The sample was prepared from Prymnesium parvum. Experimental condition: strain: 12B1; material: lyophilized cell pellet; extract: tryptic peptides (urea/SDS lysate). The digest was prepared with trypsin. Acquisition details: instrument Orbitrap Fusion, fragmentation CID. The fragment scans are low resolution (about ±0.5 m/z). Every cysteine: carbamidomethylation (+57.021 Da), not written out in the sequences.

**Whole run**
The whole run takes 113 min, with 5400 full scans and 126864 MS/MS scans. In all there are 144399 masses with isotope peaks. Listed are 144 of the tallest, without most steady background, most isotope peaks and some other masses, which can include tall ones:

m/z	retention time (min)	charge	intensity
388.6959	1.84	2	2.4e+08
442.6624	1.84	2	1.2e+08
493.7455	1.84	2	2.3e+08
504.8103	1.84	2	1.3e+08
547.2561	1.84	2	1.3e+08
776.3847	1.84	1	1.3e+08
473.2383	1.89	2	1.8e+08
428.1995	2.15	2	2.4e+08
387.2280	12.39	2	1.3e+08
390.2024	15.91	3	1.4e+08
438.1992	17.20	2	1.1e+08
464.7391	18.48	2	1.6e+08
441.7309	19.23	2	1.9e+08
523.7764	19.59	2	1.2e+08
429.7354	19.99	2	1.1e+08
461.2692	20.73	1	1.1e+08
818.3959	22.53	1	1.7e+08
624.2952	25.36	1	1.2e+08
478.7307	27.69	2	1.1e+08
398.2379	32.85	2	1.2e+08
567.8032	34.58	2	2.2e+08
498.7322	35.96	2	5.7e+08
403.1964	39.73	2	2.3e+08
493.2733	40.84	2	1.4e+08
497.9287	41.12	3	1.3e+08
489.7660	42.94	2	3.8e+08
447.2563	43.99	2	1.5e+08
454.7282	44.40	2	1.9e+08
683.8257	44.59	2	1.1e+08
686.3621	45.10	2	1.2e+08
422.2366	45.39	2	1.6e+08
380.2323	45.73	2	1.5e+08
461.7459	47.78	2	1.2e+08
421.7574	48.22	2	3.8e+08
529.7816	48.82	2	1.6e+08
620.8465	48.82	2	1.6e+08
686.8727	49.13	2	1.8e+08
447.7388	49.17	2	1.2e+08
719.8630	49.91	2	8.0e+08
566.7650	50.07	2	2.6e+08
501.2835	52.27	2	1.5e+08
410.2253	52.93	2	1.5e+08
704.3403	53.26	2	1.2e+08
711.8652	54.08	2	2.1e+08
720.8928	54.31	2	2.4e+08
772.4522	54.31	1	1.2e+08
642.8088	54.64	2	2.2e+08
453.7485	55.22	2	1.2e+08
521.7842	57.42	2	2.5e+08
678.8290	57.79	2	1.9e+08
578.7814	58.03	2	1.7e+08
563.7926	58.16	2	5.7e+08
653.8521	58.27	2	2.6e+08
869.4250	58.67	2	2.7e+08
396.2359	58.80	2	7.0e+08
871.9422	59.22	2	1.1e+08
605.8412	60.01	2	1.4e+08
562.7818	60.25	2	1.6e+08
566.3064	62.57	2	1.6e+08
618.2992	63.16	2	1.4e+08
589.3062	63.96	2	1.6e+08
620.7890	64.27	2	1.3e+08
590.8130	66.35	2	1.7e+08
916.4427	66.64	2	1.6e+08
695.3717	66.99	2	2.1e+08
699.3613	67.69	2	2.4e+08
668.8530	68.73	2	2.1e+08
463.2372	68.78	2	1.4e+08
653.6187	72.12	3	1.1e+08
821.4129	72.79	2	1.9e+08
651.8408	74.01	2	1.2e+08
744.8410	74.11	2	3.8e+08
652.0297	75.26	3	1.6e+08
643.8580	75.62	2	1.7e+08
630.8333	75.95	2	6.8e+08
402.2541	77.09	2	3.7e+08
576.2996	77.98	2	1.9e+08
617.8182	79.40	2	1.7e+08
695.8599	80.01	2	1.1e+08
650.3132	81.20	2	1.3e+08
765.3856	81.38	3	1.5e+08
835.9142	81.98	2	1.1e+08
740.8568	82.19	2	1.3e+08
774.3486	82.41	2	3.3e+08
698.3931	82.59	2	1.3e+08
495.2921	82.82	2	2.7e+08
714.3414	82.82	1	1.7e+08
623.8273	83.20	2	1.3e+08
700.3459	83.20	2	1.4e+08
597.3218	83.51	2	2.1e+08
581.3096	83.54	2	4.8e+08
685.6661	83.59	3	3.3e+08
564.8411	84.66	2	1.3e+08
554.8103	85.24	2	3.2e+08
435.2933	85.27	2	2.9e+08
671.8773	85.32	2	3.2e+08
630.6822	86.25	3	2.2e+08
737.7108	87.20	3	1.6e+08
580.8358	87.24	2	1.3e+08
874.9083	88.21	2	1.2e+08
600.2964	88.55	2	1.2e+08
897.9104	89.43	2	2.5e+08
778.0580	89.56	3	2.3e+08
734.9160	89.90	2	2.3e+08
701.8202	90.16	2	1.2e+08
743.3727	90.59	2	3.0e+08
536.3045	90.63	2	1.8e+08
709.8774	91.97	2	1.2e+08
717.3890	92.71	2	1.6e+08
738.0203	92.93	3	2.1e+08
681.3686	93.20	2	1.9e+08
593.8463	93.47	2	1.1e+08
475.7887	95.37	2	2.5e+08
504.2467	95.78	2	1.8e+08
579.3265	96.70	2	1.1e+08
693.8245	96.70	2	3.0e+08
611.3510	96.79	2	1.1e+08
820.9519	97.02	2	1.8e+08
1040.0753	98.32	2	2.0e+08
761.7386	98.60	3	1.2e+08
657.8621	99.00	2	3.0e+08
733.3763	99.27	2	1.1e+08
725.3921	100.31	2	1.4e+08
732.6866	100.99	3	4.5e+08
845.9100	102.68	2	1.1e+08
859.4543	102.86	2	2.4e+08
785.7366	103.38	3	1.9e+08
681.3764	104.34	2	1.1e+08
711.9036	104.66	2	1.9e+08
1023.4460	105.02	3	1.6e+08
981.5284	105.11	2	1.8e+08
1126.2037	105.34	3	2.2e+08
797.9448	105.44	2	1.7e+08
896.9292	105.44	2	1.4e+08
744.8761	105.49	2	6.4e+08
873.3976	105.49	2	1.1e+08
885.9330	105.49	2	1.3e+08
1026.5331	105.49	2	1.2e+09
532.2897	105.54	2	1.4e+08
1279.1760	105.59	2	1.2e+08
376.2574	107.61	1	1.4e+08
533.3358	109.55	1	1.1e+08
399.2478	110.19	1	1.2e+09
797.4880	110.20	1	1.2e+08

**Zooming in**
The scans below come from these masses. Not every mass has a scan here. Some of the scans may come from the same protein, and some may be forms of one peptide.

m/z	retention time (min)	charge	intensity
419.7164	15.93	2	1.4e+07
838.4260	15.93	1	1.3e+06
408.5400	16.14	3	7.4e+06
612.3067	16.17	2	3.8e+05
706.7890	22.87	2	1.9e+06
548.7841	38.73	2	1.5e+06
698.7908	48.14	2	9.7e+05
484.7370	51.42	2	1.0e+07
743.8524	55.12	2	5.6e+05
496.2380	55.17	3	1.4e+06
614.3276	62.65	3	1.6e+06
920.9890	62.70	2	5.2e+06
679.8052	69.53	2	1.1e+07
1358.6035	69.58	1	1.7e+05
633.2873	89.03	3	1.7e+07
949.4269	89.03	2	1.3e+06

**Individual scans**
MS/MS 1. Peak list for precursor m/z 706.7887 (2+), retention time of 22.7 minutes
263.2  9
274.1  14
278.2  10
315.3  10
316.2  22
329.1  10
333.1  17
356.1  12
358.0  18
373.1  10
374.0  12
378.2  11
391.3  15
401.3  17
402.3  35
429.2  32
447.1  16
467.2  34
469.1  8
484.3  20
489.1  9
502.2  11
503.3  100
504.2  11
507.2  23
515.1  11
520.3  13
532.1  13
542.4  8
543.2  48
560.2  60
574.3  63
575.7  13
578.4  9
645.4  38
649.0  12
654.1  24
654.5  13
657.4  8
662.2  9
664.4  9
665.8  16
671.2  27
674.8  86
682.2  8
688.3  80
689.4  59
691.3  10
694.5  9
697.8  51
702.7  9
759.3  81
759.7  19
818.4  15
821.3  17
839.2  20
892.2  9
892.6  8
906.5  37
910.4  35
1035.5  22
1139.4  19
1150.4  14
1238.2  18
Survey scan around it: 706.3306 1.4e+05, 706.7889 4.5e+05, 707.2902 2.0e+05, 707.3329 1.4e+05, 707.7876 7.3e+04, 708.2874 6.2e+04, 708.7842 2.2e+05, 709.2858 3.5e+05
Top candidate: M[+15.9949]DDEM[+15.9949]GGAATQVR [secure, 99%]
Marked peaks:
263.2  9 = b2
274.1  14 = y2
278.2  10 = n/a
315.3  10 = n/a
316.2  22 = n/a
329.1  10 = n/a
333.1  17 = n/a
356.1  12 = n/a
358.0  18 = n/a
373.1  10 = n/a
374.0  12 = n/a
378.2  11 = b3
391.3  15 = n/a
401.3  17 = n/a
402.3  35 = y3
429.2  32 = n/a
447.1  16 = n/a
467.2  34 = n/a
469.1  8 = n/a
484.3  20 = n/a
489.1  9 = b4-H2O
502.2  11 = n/a
503.3  100 = y4
504.2  11 = y4 13C
507.2  23 = b4
515.1  11 = n/a
520.3  13 = n/a
532.1  13 = n/a
542.4  8 = n/a
543.2  48 = n/a
560.2  60 = n/a
574.3  63 = y5
575.7  13 = n/a
578.4  9 = n/a
645.4  38 = y6
649.0  12 = n/a
654.1  24 = b5
654.5  13 = n/a
657.4  8 = n/a
662.2  9 = n/a
664.4  9 = n/a
665.8  16 = n/a
671.2  27 = n/a
674.8  86 = n/a
682.2  8 = n/a
688.3  80 = n/a
689.4  59 = n/a
691.3  10 = n/a
694.5  9 = n/a
697.8  51 = parent-H2O++
702.7  9 = n/a
759.3  81 = y8
759.7  19 = n/a
818.4  15 = n/a
821.3  17 = b8-H2O
839.2  20 = b8
892.2  9 = n/a
892.6  8 = n/a
906.5  37 = y9
910.4  35 = b9
1035.5  22 = y10
1139.4  19 = b11
1150.4  14 = y11
1238.2  18 = n/a

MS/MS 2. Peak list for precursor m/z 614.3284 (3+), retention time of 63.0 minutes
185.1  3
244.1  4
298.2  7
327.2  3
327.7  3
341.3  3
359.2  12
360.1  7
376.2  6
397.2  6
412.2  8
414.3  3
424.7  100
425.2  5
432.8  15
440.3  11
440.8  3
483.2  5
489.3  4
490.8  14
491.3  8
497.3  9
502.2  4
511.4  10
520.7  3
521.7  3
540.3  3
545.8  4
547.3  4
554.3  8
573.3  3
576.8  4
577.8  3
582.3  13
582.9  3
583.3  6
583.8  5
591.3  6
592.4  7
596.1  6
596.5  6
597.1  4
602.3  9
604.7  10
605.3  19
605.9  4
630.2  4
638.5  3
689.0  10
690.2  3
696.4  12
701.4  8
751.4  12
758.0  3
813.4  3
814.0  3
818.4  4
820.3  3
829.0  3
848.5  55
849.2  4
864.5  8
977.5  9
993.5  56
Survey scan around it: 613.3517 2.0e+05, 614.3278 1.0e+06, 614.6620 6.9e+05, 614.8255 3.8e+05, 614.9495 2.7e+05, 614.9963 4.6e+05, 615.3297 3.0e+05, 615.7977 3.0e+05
Top candidate: LAAALAANPAEPPPPSPEK [secure, 99%]
Marked peaks:
185.1  3 = b2
244.1  4 = n/a
298.2  7 = n/a
327.2  3 = b4
327.7  3 = y6++
341.3  3 = n/a
359.2  12 = n/a
360.1  7 = n/a
376.2  6 = n/a
397.2  6 = b9++
412.2  8 = n/a
414.3  3 = n/a
424.7  100 = y8++
425.2  5 = n/a
432.8  15 = b10++
440.3  11 = b5
440.8  3 = n/a
483.2  5 = n/a
489.3  4 = y9++
490.8  14 = n/a
491.3  8 = n/a
497.3  9 = b11++
502.2  4 = n/a
511.4  10 = b6
520.7  3 = n/a
521.7  3 = n/a
540.3  3 = y5-NH3
545.8  4 = b12++
547.3  4 = n/a
554.3  8 = n/a
573.3  3 = y11++
576.8  4 = n/a
577.8  3 = n/a
582.3  13 = b7
582.9  3 = n/a
583.3  6 = n/a
583.8  5 = n/a
591.3  6 = n/a
592.4  7 = n/a
596.1  6 = n/a
596.5  6 = n/a
597.1  4 = n/a
602.3  9 = n/a
604.7  10 = n/a
605.3  19 = n/a
605.9  4 = n/a
630.2  4 = n/a
638.5  3 = n/a
689.0  10 = n/a
690.2  3 = n/a
696.4  12 = b8
701.4  8 = y14++
751.4  12 = y7
758.0  3 = y15++
813.4  3 = n/a
814.0  3 = n/a
818.4  4 = n/a
820.3  3 = n/a
829.0  3 = y17++
848.5  55 = y8
849.2  4 = n/a
864.5  8 = b10 or y18++
977.5  9 = y9
993.5  56 = b11

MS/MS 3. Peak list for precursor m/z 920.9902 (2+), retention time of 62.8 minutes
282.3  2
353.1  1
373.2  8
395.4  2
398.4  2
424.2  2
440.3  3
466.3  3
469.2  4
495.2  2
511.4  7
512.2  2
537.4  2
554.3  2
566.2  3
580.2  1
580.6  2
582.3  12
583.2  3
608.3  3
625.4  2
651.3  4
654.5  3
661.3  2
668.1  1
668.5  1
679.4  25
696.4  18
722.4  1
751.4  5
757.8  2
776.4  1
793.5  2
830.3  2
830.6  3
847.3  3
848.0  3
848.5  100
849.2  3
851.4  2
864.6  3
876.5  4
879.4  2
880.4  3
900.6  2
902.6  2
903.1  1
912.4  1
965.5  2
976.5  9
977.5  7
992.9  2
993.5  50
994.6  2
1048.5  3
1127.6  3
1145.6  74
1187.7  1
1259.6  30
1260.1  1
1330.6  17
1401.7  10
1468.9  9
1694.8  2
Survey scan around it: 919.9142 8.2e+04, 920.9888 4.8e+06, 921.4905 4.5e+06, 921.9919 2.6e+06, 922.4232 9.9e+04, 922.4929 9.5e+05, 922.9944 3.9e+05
The same neutral mass as scan 2, in a different charge state and at about the same time. Shared peaks include that scan's b5, b6, b7, b8, b11, y7 and y8.
Top candidate: LAAALAANPAEPPPPSPEK [secure, 99%]
Marked peaks:
282.3  2 = n/a
353.1  1 = n/a
373.2  8 = y3
395.4  2 = n/a
398.4  2 = n/a
424.2  2 = n/a
440.3  3 = b5
466.3  3 = n/a
469.2  4 = n/a
495.2  2 = n/a
511.4  7 = b6
512.2  2 = b6 13C
537.4  2 = n/a
554.3  2 = n/a
566.2  3 = n/a
580.2  1 = n/a
580.6  2 = n/a
582.3  12 = b7
583.2  3 = b7 13C
608.3  3 = n/a
625.4  2 = n/a
651.3  4 = n/a
654.5  3 = y6
661.3  2 = n/a
668.1  1 = n/a
668.5  1 = n/a
679.4  25 = b8-NH3
696.4  18 = b8
722.4  1 = n/a
751.4  5 = y7
757.8  2 = n/a
776.4  1 = n/a
793.5  2 = b9
830.3  2 = n/a
830.6  3 = n/a
847.3  3 = n/a
848.0  3 = n/a
848.5  100 = y8
849.2  3 = n/a
851.4  2 = n/a
864.6  3 = n/a
876.5  4 = n/a
879.4  2 = n/a
880.4  3 = n/a
900.6  2 = n/a
902.6  2 = n/a
903.1  1 = n/a
912.4  1 = n/a
965.5  2 = n/a
976.5  9 = b11-NH3
977.5  7 = n/a
992.9  2 = n/a
993.5  50 = b11
994.6  2 = b11 13C
1048.5  3 = y10
1127.6  3 = y11-H2O
1145.6  74 = y11
1187.7  1 = b13
1259.6  30 = y12
1260.1  1 = n/a
1330.6  17 = y13
1401.7  10 = y14
1468.9  9 = b16
1694.8  2 = n/a

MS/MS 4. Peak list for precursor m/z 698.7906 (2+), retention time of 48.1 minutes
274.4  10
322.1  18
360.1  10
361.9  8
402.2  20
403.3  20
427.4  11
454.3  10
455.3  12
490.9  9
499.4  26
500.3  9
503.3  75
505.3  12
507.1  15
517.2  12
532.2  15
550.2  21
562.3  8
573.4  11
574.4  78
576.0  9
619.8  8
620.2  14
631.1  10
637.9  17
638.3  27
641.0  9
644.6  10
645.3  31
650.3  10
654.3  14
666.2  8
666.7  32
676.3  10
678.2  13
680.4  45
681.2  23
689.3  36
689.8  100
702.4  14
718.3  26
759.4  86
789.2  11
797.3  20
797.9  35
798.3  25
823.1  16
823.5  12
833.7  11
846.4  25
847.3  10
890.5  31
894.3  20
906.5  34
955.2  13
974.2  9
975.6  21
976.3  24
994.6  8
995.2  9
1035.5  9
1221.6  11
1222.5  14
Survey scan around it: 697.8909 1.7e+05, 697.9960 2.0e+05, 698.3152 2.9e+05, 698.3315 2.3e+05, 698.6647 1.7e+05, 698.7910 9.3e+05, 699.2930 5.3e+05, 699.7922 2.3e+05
Relative to scan 1, this peptide measures about 16.00 Da lighter. Shared peaks include that scan's y3, y4, y5, y6, y8, y9 and y10. Shifted by that mass: scan 1's b5 to 638.3, b8 to 823.1, b9 to 894.3.
Top candidate: MDDEM[+15.9949]GGAATQVR [favoured, 70%]; alternatively M[+15.9949]DDEMGGAATQVR [outside chance, 25%]
The site of the modification is ambiguous.
Marked peaks (best match):
274.4  10 = n/a
322.1  18 = n/a
360.1  10 = n/a
361.9  8 = n/a
402.2  20 = y3
403.3  20 = n/a
427.4  11 = n/a
454.3  10 = n/a
455.3  12 = n/a
490.9  9 = n/a
499.4  26 = n/a
500.3  9 = n/a
503.3  75 = y4
505.3  12 = n/a
507.1  15 = n/a
517.2  12 = n/a
532.2  15 = n/a
550.2  21 = n/a
562.3  8 = n/a
573.4  11 = n/a
574.4  78 = y5
576.0  9 = n/a
619.8  8 = n/a
620.2  14 = b5-H2O
631.1  10 = n/a
637.9  17 = n/a
638.3  27 = b5
641.0  9 = n/a
644.6  10 = n/a
645.3  31 = y6
650.3  10 = n/a
654.3  14 = n/a
666.2  8 = n/a
666.7  32 = n/a
676.3  10 = n/a
678.2  13 = n/a
680.4  45 = n/a
681.2  23 = n/a
689.3  36 = n/a
689.8  100 = parent-H2O++
702.4  14 = y7
718.3  26 = n/a
759.4  86 = y8
789.2  11 = n/a
797.3  20 = n/a
797.9  35 = n/a
798.3  25 = n/a
823.1  16 = b8
823.5  12 = n/a
833.7  11 = n/a
846.4  25 = n/a
847.3  10 = n/a
890.5  31 = n/a
894.3  20 = b9
906.5  34 = y9
955.2  13 = n/a
974.2  9 = n/a
975.6  21 = n/a
976.3  24 = n/a
994.6  8 = n/a
995.2  9 = n/a
1035.5  9 = y10
1221.6  11 = n/a
1222.5  14 = b12

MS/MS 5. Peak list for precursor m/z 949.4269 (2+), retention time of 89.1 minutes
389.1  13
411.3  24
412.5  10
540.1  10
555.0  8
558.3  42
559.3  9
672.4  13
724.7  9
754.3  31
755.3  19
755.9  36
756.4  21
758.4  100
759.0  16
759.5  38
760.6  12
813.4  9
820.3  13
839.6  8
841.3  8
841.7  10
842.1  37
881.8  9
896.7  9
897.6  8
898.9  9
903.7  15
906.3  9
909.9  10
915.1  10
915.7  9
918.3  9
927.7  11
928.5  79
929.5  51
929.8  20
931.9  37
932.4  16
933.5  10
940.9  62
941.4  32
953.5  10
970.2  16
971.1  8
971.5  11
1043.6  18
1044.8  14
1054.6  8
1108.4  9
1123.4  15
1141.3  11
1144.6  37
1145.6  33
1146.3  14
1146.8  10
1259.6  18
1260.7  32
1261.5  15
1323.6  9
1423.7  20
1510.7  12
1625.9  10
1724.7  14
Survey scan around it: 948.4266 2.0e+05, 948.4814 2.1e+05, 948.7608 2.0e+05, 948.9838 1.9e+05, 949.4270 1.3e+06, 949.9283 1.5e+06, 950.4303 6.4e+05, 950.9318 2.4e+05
Top candidate: TDGDSYDTDGISLFHVR [secure, 99%]
Marked peaks:
389.1  13 = b4
411.3  24 = y3
412.5  10 = n/a
540.1  10 = n/a
555.0  8 = n/a
558.3  42 = y4
559.3  9 = y4 13C
672.4  13 = n/a
724.7  9 = n/a
754.3  31 = b7
755.3  19 = b7 13C
755.9  36 = n/a
756.4  21 = n/a
758.4  100 = y6
759.0  16 = n/a
759.5  38 = n/a
760.6  12 = n/a
813.4  9 = n/a
820.3  13 = n/a
839.6  8 = n/a
841.3  8 = n/a
841.7  10 = n/a
842.1  37 = n/a
881.8  9 = n/a
896.7  9 = n/a
897.6  8 = n/a
898.9  9 = y16++
903.7  15 = n/a
906.3  9 = n/a
909.9  10 = n/a
915.1  10 = n/a
915.7  9 = n/a
918.3  9 = n/a
927.7  11 = n/a
928.5  79 = y8
929.5  51 = y8 13C
929.8  20 = n/a
931.9  37 = n/a
932.4  16 = n/a
933.5  10 = n/a
940.9  62 = n/a
941.4  32 = n/a
953.5  10 = n/a
970.2  16 = b9
971.1  8 = b9 13C
971.5  11 = n/a
1043.6  18 = y9
1044.8  14 = n/a
1054.6  8 = n/a
1108.4  9 = n/a
1123.4  15 = n/a
1141.3  11 = n/a
1144.6  37 = y10
1145.6  33 = y10 13C
1146.3  14 = n/a
1146.8  10 = n/a
1259.6  18 = y11
1260.7  32 = n/a
1261.5  15 = n/a
1323.6  9 = n/a
1423.7  20 = n/a
1510.7  12 = n/a
1625.9  10 = n/a
1724.7  14 = n/a

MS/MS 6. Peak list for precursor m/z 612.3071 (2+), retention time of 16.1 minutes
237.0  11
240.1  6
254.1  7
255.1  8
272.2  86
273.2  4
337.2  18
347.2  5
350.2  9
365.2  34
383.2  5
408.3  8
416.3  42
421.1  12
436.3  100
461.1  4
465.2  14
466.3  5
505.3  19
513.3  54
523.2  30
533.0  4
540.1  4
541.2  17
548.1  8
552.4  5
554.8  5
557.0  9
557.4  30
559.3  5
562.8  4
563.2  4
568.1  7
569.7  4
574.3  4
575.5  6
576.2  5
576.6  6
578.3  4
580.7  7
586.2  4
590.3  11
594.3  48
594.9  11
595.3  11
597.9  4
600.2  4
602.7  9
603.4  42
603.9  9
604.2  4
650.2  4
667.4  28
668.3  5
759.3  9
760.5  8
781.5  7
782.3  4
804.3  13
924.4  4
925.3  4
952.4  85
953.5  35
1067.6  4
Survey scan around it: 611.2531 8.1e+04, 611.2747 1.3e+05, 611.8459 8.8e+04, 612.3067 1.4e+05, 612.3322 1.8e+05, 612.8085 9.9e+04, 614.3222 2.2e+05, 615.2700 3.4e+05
Top candidate: VHLDSDREPR [secure, 99%]
Marked peaks:
237.0  11 = b2
240.1  6 = n/a
254.1  7 = y2-H2O
255.1  8 = y2-NH3
272.2  86 = y2
273.2  4 = n/a
337.2  18 = n/a
347.2  5 = n/a
350.2  9 = b3
365.2  34 = n/a
383.2  5 = y3-H2O
408.3  8 = n/a
416.3  42 = n/a
421.1  12 = n/a
436.3  100 = n/a
461.1  4 = n/a
465.2  14 = b4
466.3  5 = b4 13C
505.3  19 = n/a
513.3  54 = n/a
523.2  30 = n/a
533.0  4 = n/a
540.1  4 = n/a
541.2  17 = n/a
548.1  8 = n/a
552.4  5 = b5
554.8  5 = n/a
557.0  9 = n/a
557.4  30 = y4
559.3  5 = n/a
562.8  4 = y9++
563.2  4 = n/a
568.1  7 = n/a
569.7  4 = n/a
574.3  4 = n/a
575.5  6 = n/a
576.2  5 = n/a
576.6  6 = n/a
578.3  4 = n/a
580.7  7 = n/a
586.2  4 = n/a
590.3  11 = n/a
594.3  48 = n/a
594.9  11 = n/a
595.3  11 = n/a
597.9  4 = n/a
600.2  4 = n/a
602.7  9 = n/a
603.4  42 = parent-H2O++
603.9  9 = n/a
604.2  4 = n/a
650.2  4 = n/a
667.4  28 = b6
668.3  5 = b6 13C
759.3  9 = y6
760.5  8 = n/a
781.5  7 = n/a
782.3  4 = n/a
804.3  13 = n/a
924.4  4 = a8
925.3  4 = n/a
952.4  85 = b8
953.5  35 = b8 13C
1067.6  4 = n/a

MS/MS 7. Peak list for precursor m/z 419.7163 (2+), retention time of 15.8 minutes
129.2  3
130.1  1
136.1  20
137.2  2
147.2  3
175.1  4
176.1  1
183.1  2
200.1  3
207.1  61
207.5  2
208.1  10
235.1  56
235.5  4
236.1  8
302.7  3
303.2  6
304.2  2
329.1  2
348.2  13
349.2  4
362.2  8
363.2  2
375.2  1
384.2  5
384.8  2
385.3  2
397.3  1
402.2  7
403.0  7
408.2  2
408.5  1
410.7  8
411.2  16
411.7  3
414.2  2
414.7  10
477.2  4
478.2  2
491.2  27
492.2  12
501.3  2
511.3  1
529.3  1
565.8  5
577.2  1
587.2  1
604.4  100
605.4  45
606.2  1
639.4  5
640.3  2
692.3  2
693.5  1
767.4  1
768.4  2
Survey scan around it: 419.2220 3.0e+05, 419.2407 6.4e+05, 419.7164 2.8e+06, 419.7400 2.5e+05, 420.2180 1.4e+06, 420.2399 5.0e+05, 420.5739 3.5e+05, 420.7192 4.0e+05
Top candidate: AYIESQK [secure, 98%]
Marked peaks:
129.2  3 = y1-H2O
130.1  1 = n/a
136.1  20 = immonium Y
137.2  2 = n/a
147.2  3 = y1
175.1  4 = n/a
176.1  1 = n/a
183.1  2 = n/a
200.1  3 = n/a
207.1  61 = a2
207.5  2 = n/a
208.1  10 = n/a
235.1  56 = b2
235.5  4 = n/a
236.1  8 = n/a
302.7  3 = y5++
303.2  6 = n/a
304.2  2 = n/a
329.1  2 = n/a
348.2  13 = b3
349.2  4 = n/a
362.2  8 = y3
363.2  2 = y3 13C
375.2  1 = n/a
384.2  5 = y6++
384.8  2 = n/a
385.3  2 = n/a
397.3  1 = n/a
402.2  7 = n/a
403.0  7 = n/a
408.2  2 = n/a
408.5  1 = n/a
410.7  8 = parent-H2O++
411.2  16 = n/a
411.7  3 = n/a
414.2  2 = n/a
414.7  10 = n/a
477.2  4 = b4
478.2  2 = n/a
491.2  27 = y4
492.2  12 = y4 13C
501.3  2 = n/a
511.3  1 = n/a
529.3  1 = n/a
565.8  5 = n/a
577.2  1 = n/a
587.2  1 = n/a
604.4  100 = y5
605.4  45 = y5 13C
606.2  1 = n/a
639.4  5 = n/a
640.3  2 = n/a
692.3  2 = b6
693.5  1 = n/a
767.4  1 = n/a
768.4  2 = n/a

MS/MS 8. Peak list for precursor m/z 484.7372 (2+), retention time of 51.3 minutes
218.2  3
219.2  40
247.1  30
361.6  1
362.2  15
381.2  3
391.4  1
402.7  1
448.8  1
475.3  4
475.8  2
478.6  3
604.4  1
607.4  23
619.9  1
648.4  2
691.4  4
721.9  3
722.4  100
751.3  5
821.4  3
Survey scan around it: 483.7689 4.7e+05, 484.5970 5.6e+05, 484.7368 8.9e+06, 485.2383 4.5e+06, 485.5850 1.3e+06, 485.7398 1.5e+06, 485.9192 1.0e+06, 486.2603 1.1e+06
Top candidate: FVDPYEAK [secure, 99%]
Marked peaks:
218.2  3 = y2
219.2  40 = a2
247.1  30 = b2
361.6  1 = n/a
362.2  15 = b3
381.2  3 = n/a
391.4  1 = n/a
402.7  1 = n/a
448.8  1 = n/a
475.3  4 = n/a
475.8  2 = n/a
478.6  3 = n/a
604.4  1 = b5-H2O
607.4  23 = y5
619.9  1 = n/a
648.4  2 = n/a
691.4  4 = n/a
721.9  3 = n/a
722.4  100 = y6
751.3  5 = b6
821.4  3 = y7

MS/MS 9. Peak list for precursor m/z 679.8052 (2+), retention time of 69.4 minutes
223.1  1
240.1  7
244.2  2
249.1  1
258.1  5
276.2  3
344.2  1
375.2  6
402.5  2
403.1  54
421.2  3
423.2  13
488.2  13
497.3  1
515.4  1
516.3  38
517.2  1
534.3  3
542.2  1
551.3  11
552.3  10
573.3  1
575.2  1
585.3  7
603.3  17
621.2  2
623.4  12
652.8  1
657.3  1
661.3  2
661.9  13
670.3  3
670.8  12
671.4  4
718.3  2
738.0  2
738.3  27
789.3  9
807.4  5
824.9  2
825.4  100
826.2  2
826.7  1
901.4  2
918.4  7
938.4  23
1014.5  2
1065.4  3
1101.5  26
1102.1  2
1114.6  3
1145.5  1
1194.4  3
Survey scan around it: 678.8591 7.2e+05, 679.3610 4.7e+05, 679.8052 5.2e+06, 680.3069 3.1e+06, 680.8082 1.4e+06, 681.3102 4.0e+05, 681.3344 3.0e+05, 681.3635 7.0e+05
Top candidate: EQYLSDAEFEK [secure, 99%]
Marked peaks:
223.1  1 = n/a
240.1  7 = b2-H2O
244.2  2 = n/a
249.1  1 = n/a
258.1  5 = b2
276.2  3 = y2
344.2  1 = n/a
375.2  6 = n/a
402.5  2 = n/a
403.1  54 = b3-H2O
421.2  3 = b3
423.2  13 = y3
488.2  13 = n/a
497.3  1 = n/a
515.4  1 = n/a
516.3  38 = b4-H2O
517.2  1 = n/a
534.3  3 = n/a
542.2  1 = n/a
551.3  11 = y9++
552.3  10 = y4
573.3  1 = n/a
575.2  1 = n/a
585.3  7 = n/a
603.3  17 = b5-H2O
621.2  2 = b5
623.4  12 = y5
652.8  1 = n/a
657.3  1 = n/a
661.3  2 = n/a
661.9  13 = n/a
670.3  3 = n/a
670.8  12 = parent-H2O++
671.4  4 = n/a
718.3  2 = b6-H2O
738.0  2 = n/a
738.3  27 = y6
789.3  9 = b7-H2O
807.4  5 = n/a
824.9  2 = n/a
825.4  100 = y7
826.2  2 = y7 13C
826.7  1 = n/a
901.4  2 = n/a
918.4  7 = b8-H2O
938.4  23 = y8
1014.5  2 = n/a
1065.4  3 = b9-H2O
1101.5  26 = y9
1102.1  2 = n/a
1114.6  3 = n/a
1145.5  1 = n/a
1194.4  3 = b10-H2O

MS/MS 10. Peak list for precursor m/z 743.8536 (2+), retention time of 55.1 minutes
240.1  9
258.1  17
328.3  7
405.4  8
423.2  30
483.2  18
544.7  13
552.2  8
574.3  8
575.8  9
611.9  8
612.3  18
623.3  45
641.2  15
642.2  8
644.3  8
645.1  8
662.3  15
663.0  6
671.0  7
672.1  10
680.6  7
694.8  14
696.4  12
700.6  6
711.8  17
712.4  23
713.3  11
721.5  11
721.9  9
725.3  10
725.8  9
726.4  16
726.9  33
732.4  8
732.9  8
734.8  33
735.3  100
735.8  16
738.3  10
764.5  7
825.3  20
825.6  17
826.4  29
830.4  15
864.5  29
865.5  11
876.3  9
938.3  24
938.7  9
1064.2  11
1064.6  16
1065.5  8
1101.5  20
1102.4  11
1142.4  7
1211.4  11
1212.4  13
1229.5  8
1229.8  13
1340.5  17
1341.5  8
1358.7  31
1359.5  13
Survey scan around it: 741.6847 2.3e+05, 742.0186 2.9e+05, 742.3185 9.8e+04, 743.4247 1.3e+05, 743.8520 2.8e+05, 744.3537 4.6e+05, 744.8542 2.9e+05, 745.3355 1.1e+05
Against scan 9, this peptide measures about 128.10 Da heavier. The peaks in common include scan 9's y3, y4, y5, y6, y7, y8 and y9.
Top candidate: KEQYLSDAEFEK [secure, 99%]
Marked peaks:
240.1  9 = b2-H2O
258.1  17 = b2
328.3  7 = n/a
405.4  8 = n/a
423.2  30 = y3
483.2  18 = n/a
544.7  13 = n/a
552.2  8 = y4
574.3  8 = n/a
575.8  9 = n/a
611.9  8 = n/a
612.3  18 = n/a
623.3  45 = y5
641.2  15 = n/a
642.2  8 = n/a
644.3  8 = b5-H2O
645.1  8 = b5-NH3
662.3  15 = b5
663.0  6 = n/a
671.0  7 = n/a
672.1  10 = n/a
680.6  7 = n/a
694.8  14 = n/a
696.4  12 = n/a
700.6  6 = n/a
711.8  17 = n/a
712.4  23 = n/a
713.3  11 = n/a
721.5  11 = n/a
721.9  9 = n/a
725.3  10 = n/a
725.8  9 = n/a
726.4  16 = n/a
726.9  33 = n/a
732.4  8 = b6-NH3
732.9  8 = n/a
734.8  33 = n/a
735.3  100 = parent-H2O++
735.8  16 = n/a
738.3  10 = y6
764.5  7 = n/a
825.3  20 = y7
825.6  17 = n/a
826.4  29 = n/a
830.4  15 = n/a
864.5  29 = b7
865.5  11 = b7 13C
876.3  9 = n/a
938.3  24 = y8
938.7  9 = n/a
1064.2  11 = n/a
1064.6  16 = b9
1065.5  8 = b9 13C
1101.5  20 = y9
1102.4  11 = y9 13C
1142.4  7 = n/a
1211.4  11 = n/a
1212.4  13 = n/a
1229.5  8 = y10
1229.8  13 = n/a
1340.5  17 = b11
1341.5  8 = b11 13C
1358.7  31 = y11
1359.5  13 = y11 13C

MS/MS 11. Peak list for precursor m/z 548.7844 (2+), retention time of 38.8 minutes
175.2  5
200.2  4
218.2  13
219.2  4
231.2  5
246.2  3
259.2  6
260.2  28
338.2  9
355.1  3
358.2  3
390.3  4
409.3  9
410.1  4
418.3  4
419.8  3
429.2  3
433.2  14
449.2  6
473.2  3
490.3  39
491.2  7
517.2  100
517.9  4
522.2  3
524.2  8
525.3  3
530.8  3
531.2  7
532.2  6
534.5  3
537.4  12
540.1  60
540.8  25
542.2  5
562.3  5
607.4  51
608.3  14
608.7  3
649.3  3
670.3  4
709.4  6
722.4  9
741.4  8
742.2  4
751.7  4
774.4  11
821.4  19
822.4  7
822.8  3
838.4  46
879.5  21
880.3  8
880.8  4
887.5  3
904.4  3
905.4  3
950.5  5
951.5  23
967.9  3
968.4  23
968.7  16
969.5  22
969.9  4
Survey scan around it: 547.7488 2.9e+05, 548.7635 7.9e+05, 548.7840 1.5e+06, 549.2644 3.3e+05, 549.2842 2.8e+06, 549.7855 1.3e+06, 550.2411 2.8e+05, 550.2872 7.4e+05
Against scan 8, this peptide measures about 128.09 Da heavier. Shared peaks include that scan's y2, y5, y6 and y7. Moved by the same mass: scan 8's b3 to 490.3 (b4 here), b6 to 879.5 (b7 here).
Top candidate: KFVDPYEAK [secure, 99%]
Marked peaks:
175.2  5 = n/a
200.2  4 = y2-H2O
218.2  13 = y2
219.2  4 = n/a
231.2  5 = n/a
246.2  3 = n/a
259.2  6 = b2-NH3
260.2  28 = n/a
338.2  9 = n/a
355.1  3 = n/a
358.2  3 = b3-NH3
390.3  4 = n/a
409.3  9 = n/a
410.1  4 = n/a
418.3  4 = n/a
419.8  3 = n/a
429.2  3 = n/a
433.2  14 = n/a
449.2  6 = n/a
473.2  3 = b4-NH3
490.3  39 = b4
491.2  7 = b4 13C
517.2  100 = n/a
517.9  4 = n/a
522.2  3 = n/a
524.2  8 = n/a
525.3  3 = n/a
530.8  3 = n/a
531.2  7 = n/a
532.2  6 = n/a
534.5  3 = n/a
537.4  12 = n/a
540.1  60 = parent-H2O++
540.8  25 = n/a
542.2  5 = n/a
562.3  5 = n/a
607.4  51 = y5
608.3  14 = y5 13C
608.7  3 = n/a
649.3  3 = n/a
670.3  4 = n/a
709.4  6 = n/a
722.4  9 = y6
741.4  8 = n/a
742.2  4 = n/a
751.7  4 = n/a
774.4  11 = n/a
821.4  19 = y7
822.4  7 = y7 13C
822.8  3 = n/a
838.4  46 = n/a
879.5  21 = b7
880.3  8 = b7 13C
880.8  4 = n/a
887.5  3 = n/a
904.4  3 = n/a
905.4  3 = n/a
950.5  5 = n/a
951.5  23 = y8-NH3
967.9  3 = n/a
968.4  23 = y8
968.7  16 = n/a
969.5  22 = n/a
969.9  4 = n/a

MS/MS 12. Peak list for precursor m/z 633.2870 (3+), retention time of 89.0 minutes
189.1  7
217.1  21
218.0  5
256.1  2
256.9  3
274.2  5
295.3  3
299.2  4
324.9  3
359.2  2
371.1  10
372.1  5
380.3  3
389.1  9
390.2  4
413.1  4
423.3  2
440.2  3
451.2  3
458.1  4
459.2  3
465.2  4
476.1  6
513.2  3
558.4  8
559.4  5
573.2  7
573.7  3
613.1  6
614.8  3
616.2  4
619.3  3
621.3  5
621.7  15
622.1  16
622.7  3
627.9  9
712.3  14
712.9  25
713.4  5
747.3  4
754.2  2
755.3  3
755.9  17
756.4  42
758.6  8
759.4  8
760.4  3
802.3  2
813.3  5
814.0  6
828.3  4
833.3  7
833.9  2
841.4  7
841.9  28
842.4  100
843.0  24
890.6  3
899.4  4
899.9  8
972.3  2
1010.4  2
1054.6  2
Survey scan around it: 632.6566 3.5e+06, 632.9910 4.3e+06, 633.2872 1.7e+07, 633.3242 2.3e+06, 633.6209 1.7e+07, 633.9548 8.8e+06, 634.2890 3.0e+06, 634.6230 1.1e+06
The same neutral mass as scan 5, at another charge and at about the same time. The peaks in common include scan 5's b4, b7, y4 and y6.
Top candidate: TDGDSYDTDGISLFHVR [secure, 99%]
Marked peaks:
189.1  7 = a2
217.1  21 = b2
218.0  5 = n/a
256.1  2 = n/a
256.9  3 = n/a
274.2  5 = n/a
295.3  3 = n/a
299.2  4 = n/a
324.9  3 = n/a
359.2  2 = n/a
371.1  10 = b4-H2O
372.1  5 = n/a
380.3  3 = n/a
389.1  9 = b4
390.2  4 = n/a
413.1  4 = n/a
423.3  2 = n/a
440.2  3 = n/a
451.2  3 = n/a
458.1  4 = n/a
459.2  3 = n/a
465.2  4 = n/a
476.1  6 = b5
513.2  3 = n/a
558.4  8 = y4
559.4  5 = n/a
573.2  7 = n/a
573.7  3 = n/a
613.1  6 = n/a
614.8  3 = n/a
616.2  4 = n/a
619.3  3 = n/a
621.3  5 = n/a
621.7  15 = y11-NH3++ or y11-H2O++
622.1  16 = n/a
622.7  3 = n/a
627.9  9 = n/a
712.3  14 = y12++
712.9  25 = n/a
713.4  5 = n/a
747.3  4 = n/a
754.2  2 = b7
755.3  3 = n/a
755.9  17 = n/a
756.4  42 = n/a
758.6  8 = y6
759.4  8 = n/a
760.4  3 = n/a
802.3  2 = n/a
813.3  5 = n/a
814.0  6 = n/a
828.3  4 = n/a
833.3  7 = n/a
833.9  2 = n/a
841.4  7 = n/a
841.9  28 = y15++
842.4  100 = n/a
843.0  24 = n/a
890.6  3 = n/a
899.4  4 = n/a
899.9  8 = n/a
972.3  2 = n/a
1010.4  2 = n/a
1054.6  2 = n/a

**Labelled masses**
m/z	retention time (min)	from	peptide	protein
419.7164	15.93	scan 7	AYIESQK	HP domain-containing protein (A0AB34JQ23)
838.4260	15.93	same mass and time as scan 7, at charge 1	AYIESQK	HP domain-containing protein (A0AB34JQ23)
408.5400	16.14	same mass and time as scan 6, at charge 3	VHLDSDREPR	HP domain-containing protein (A0AB34JQ23)
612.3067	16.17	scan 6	VHLDSDREPR	HP domain-containing protein (A0AB34JQ23)
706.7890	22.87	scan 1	M[+15.9949]DDEM[+15.9949]GGAATQVR	HP domain-containing protein (A0AB34JQ23)
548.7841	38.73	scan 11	KFVDPYEAK	HP domain-containing protein (A0AB34JQ23)
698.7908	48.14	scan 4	MDDEM[+15.9949]GGAATQVR (site uncertain)	HP domain-containing protein (A0AB34JQ23)
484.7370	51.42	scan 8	FVDPYEAK	HP domain-containing protein (A0AB34JQ23)
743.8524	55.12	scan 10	KEQYLSDAEFEK	HP domain-containing protein (A0AB34JQ23)
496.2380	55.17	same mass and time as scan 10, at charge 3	KEQYLSDAEFEK	HP domain-containing protein (A0AB34JQ23)
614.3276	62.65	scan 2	LAAALAANPAEPPPPSPEK	HP domain-containing protein (A0AB34JQ23)
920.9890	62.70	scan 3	LAAALAANPAEPPPPSPEK	HP domain-containing protein (A0AB34JQ23)
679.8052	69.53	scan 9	EQYLSDAEFEK	HP domain-containing protein (A0AB34JQ23)
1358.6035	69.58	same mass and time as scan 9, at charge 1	EQYLSDAEFEK	HP domain-containing protein (A0AB34JQ23)
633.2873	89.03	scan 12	TDGDSYDTDGISLFHVR	HP domain-containing protein (A0AB34JQ23)
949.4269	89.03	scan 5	TDGDSYDTDGISLFHVR	HP domain-containing protein (A0AB34JQ23)

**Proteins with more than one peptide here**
- Scans 1, 2, 3, 4, 5, 6, 7, 8, 9, 10, 11 and 12: 9 peptides of HP domain-containing protein (AB1Y20_017897, A0AB34JQ23). These scans cover residues 475-487, 520-536, 625-634, 694-700, 733-760 and 799-810 of its 837 residues.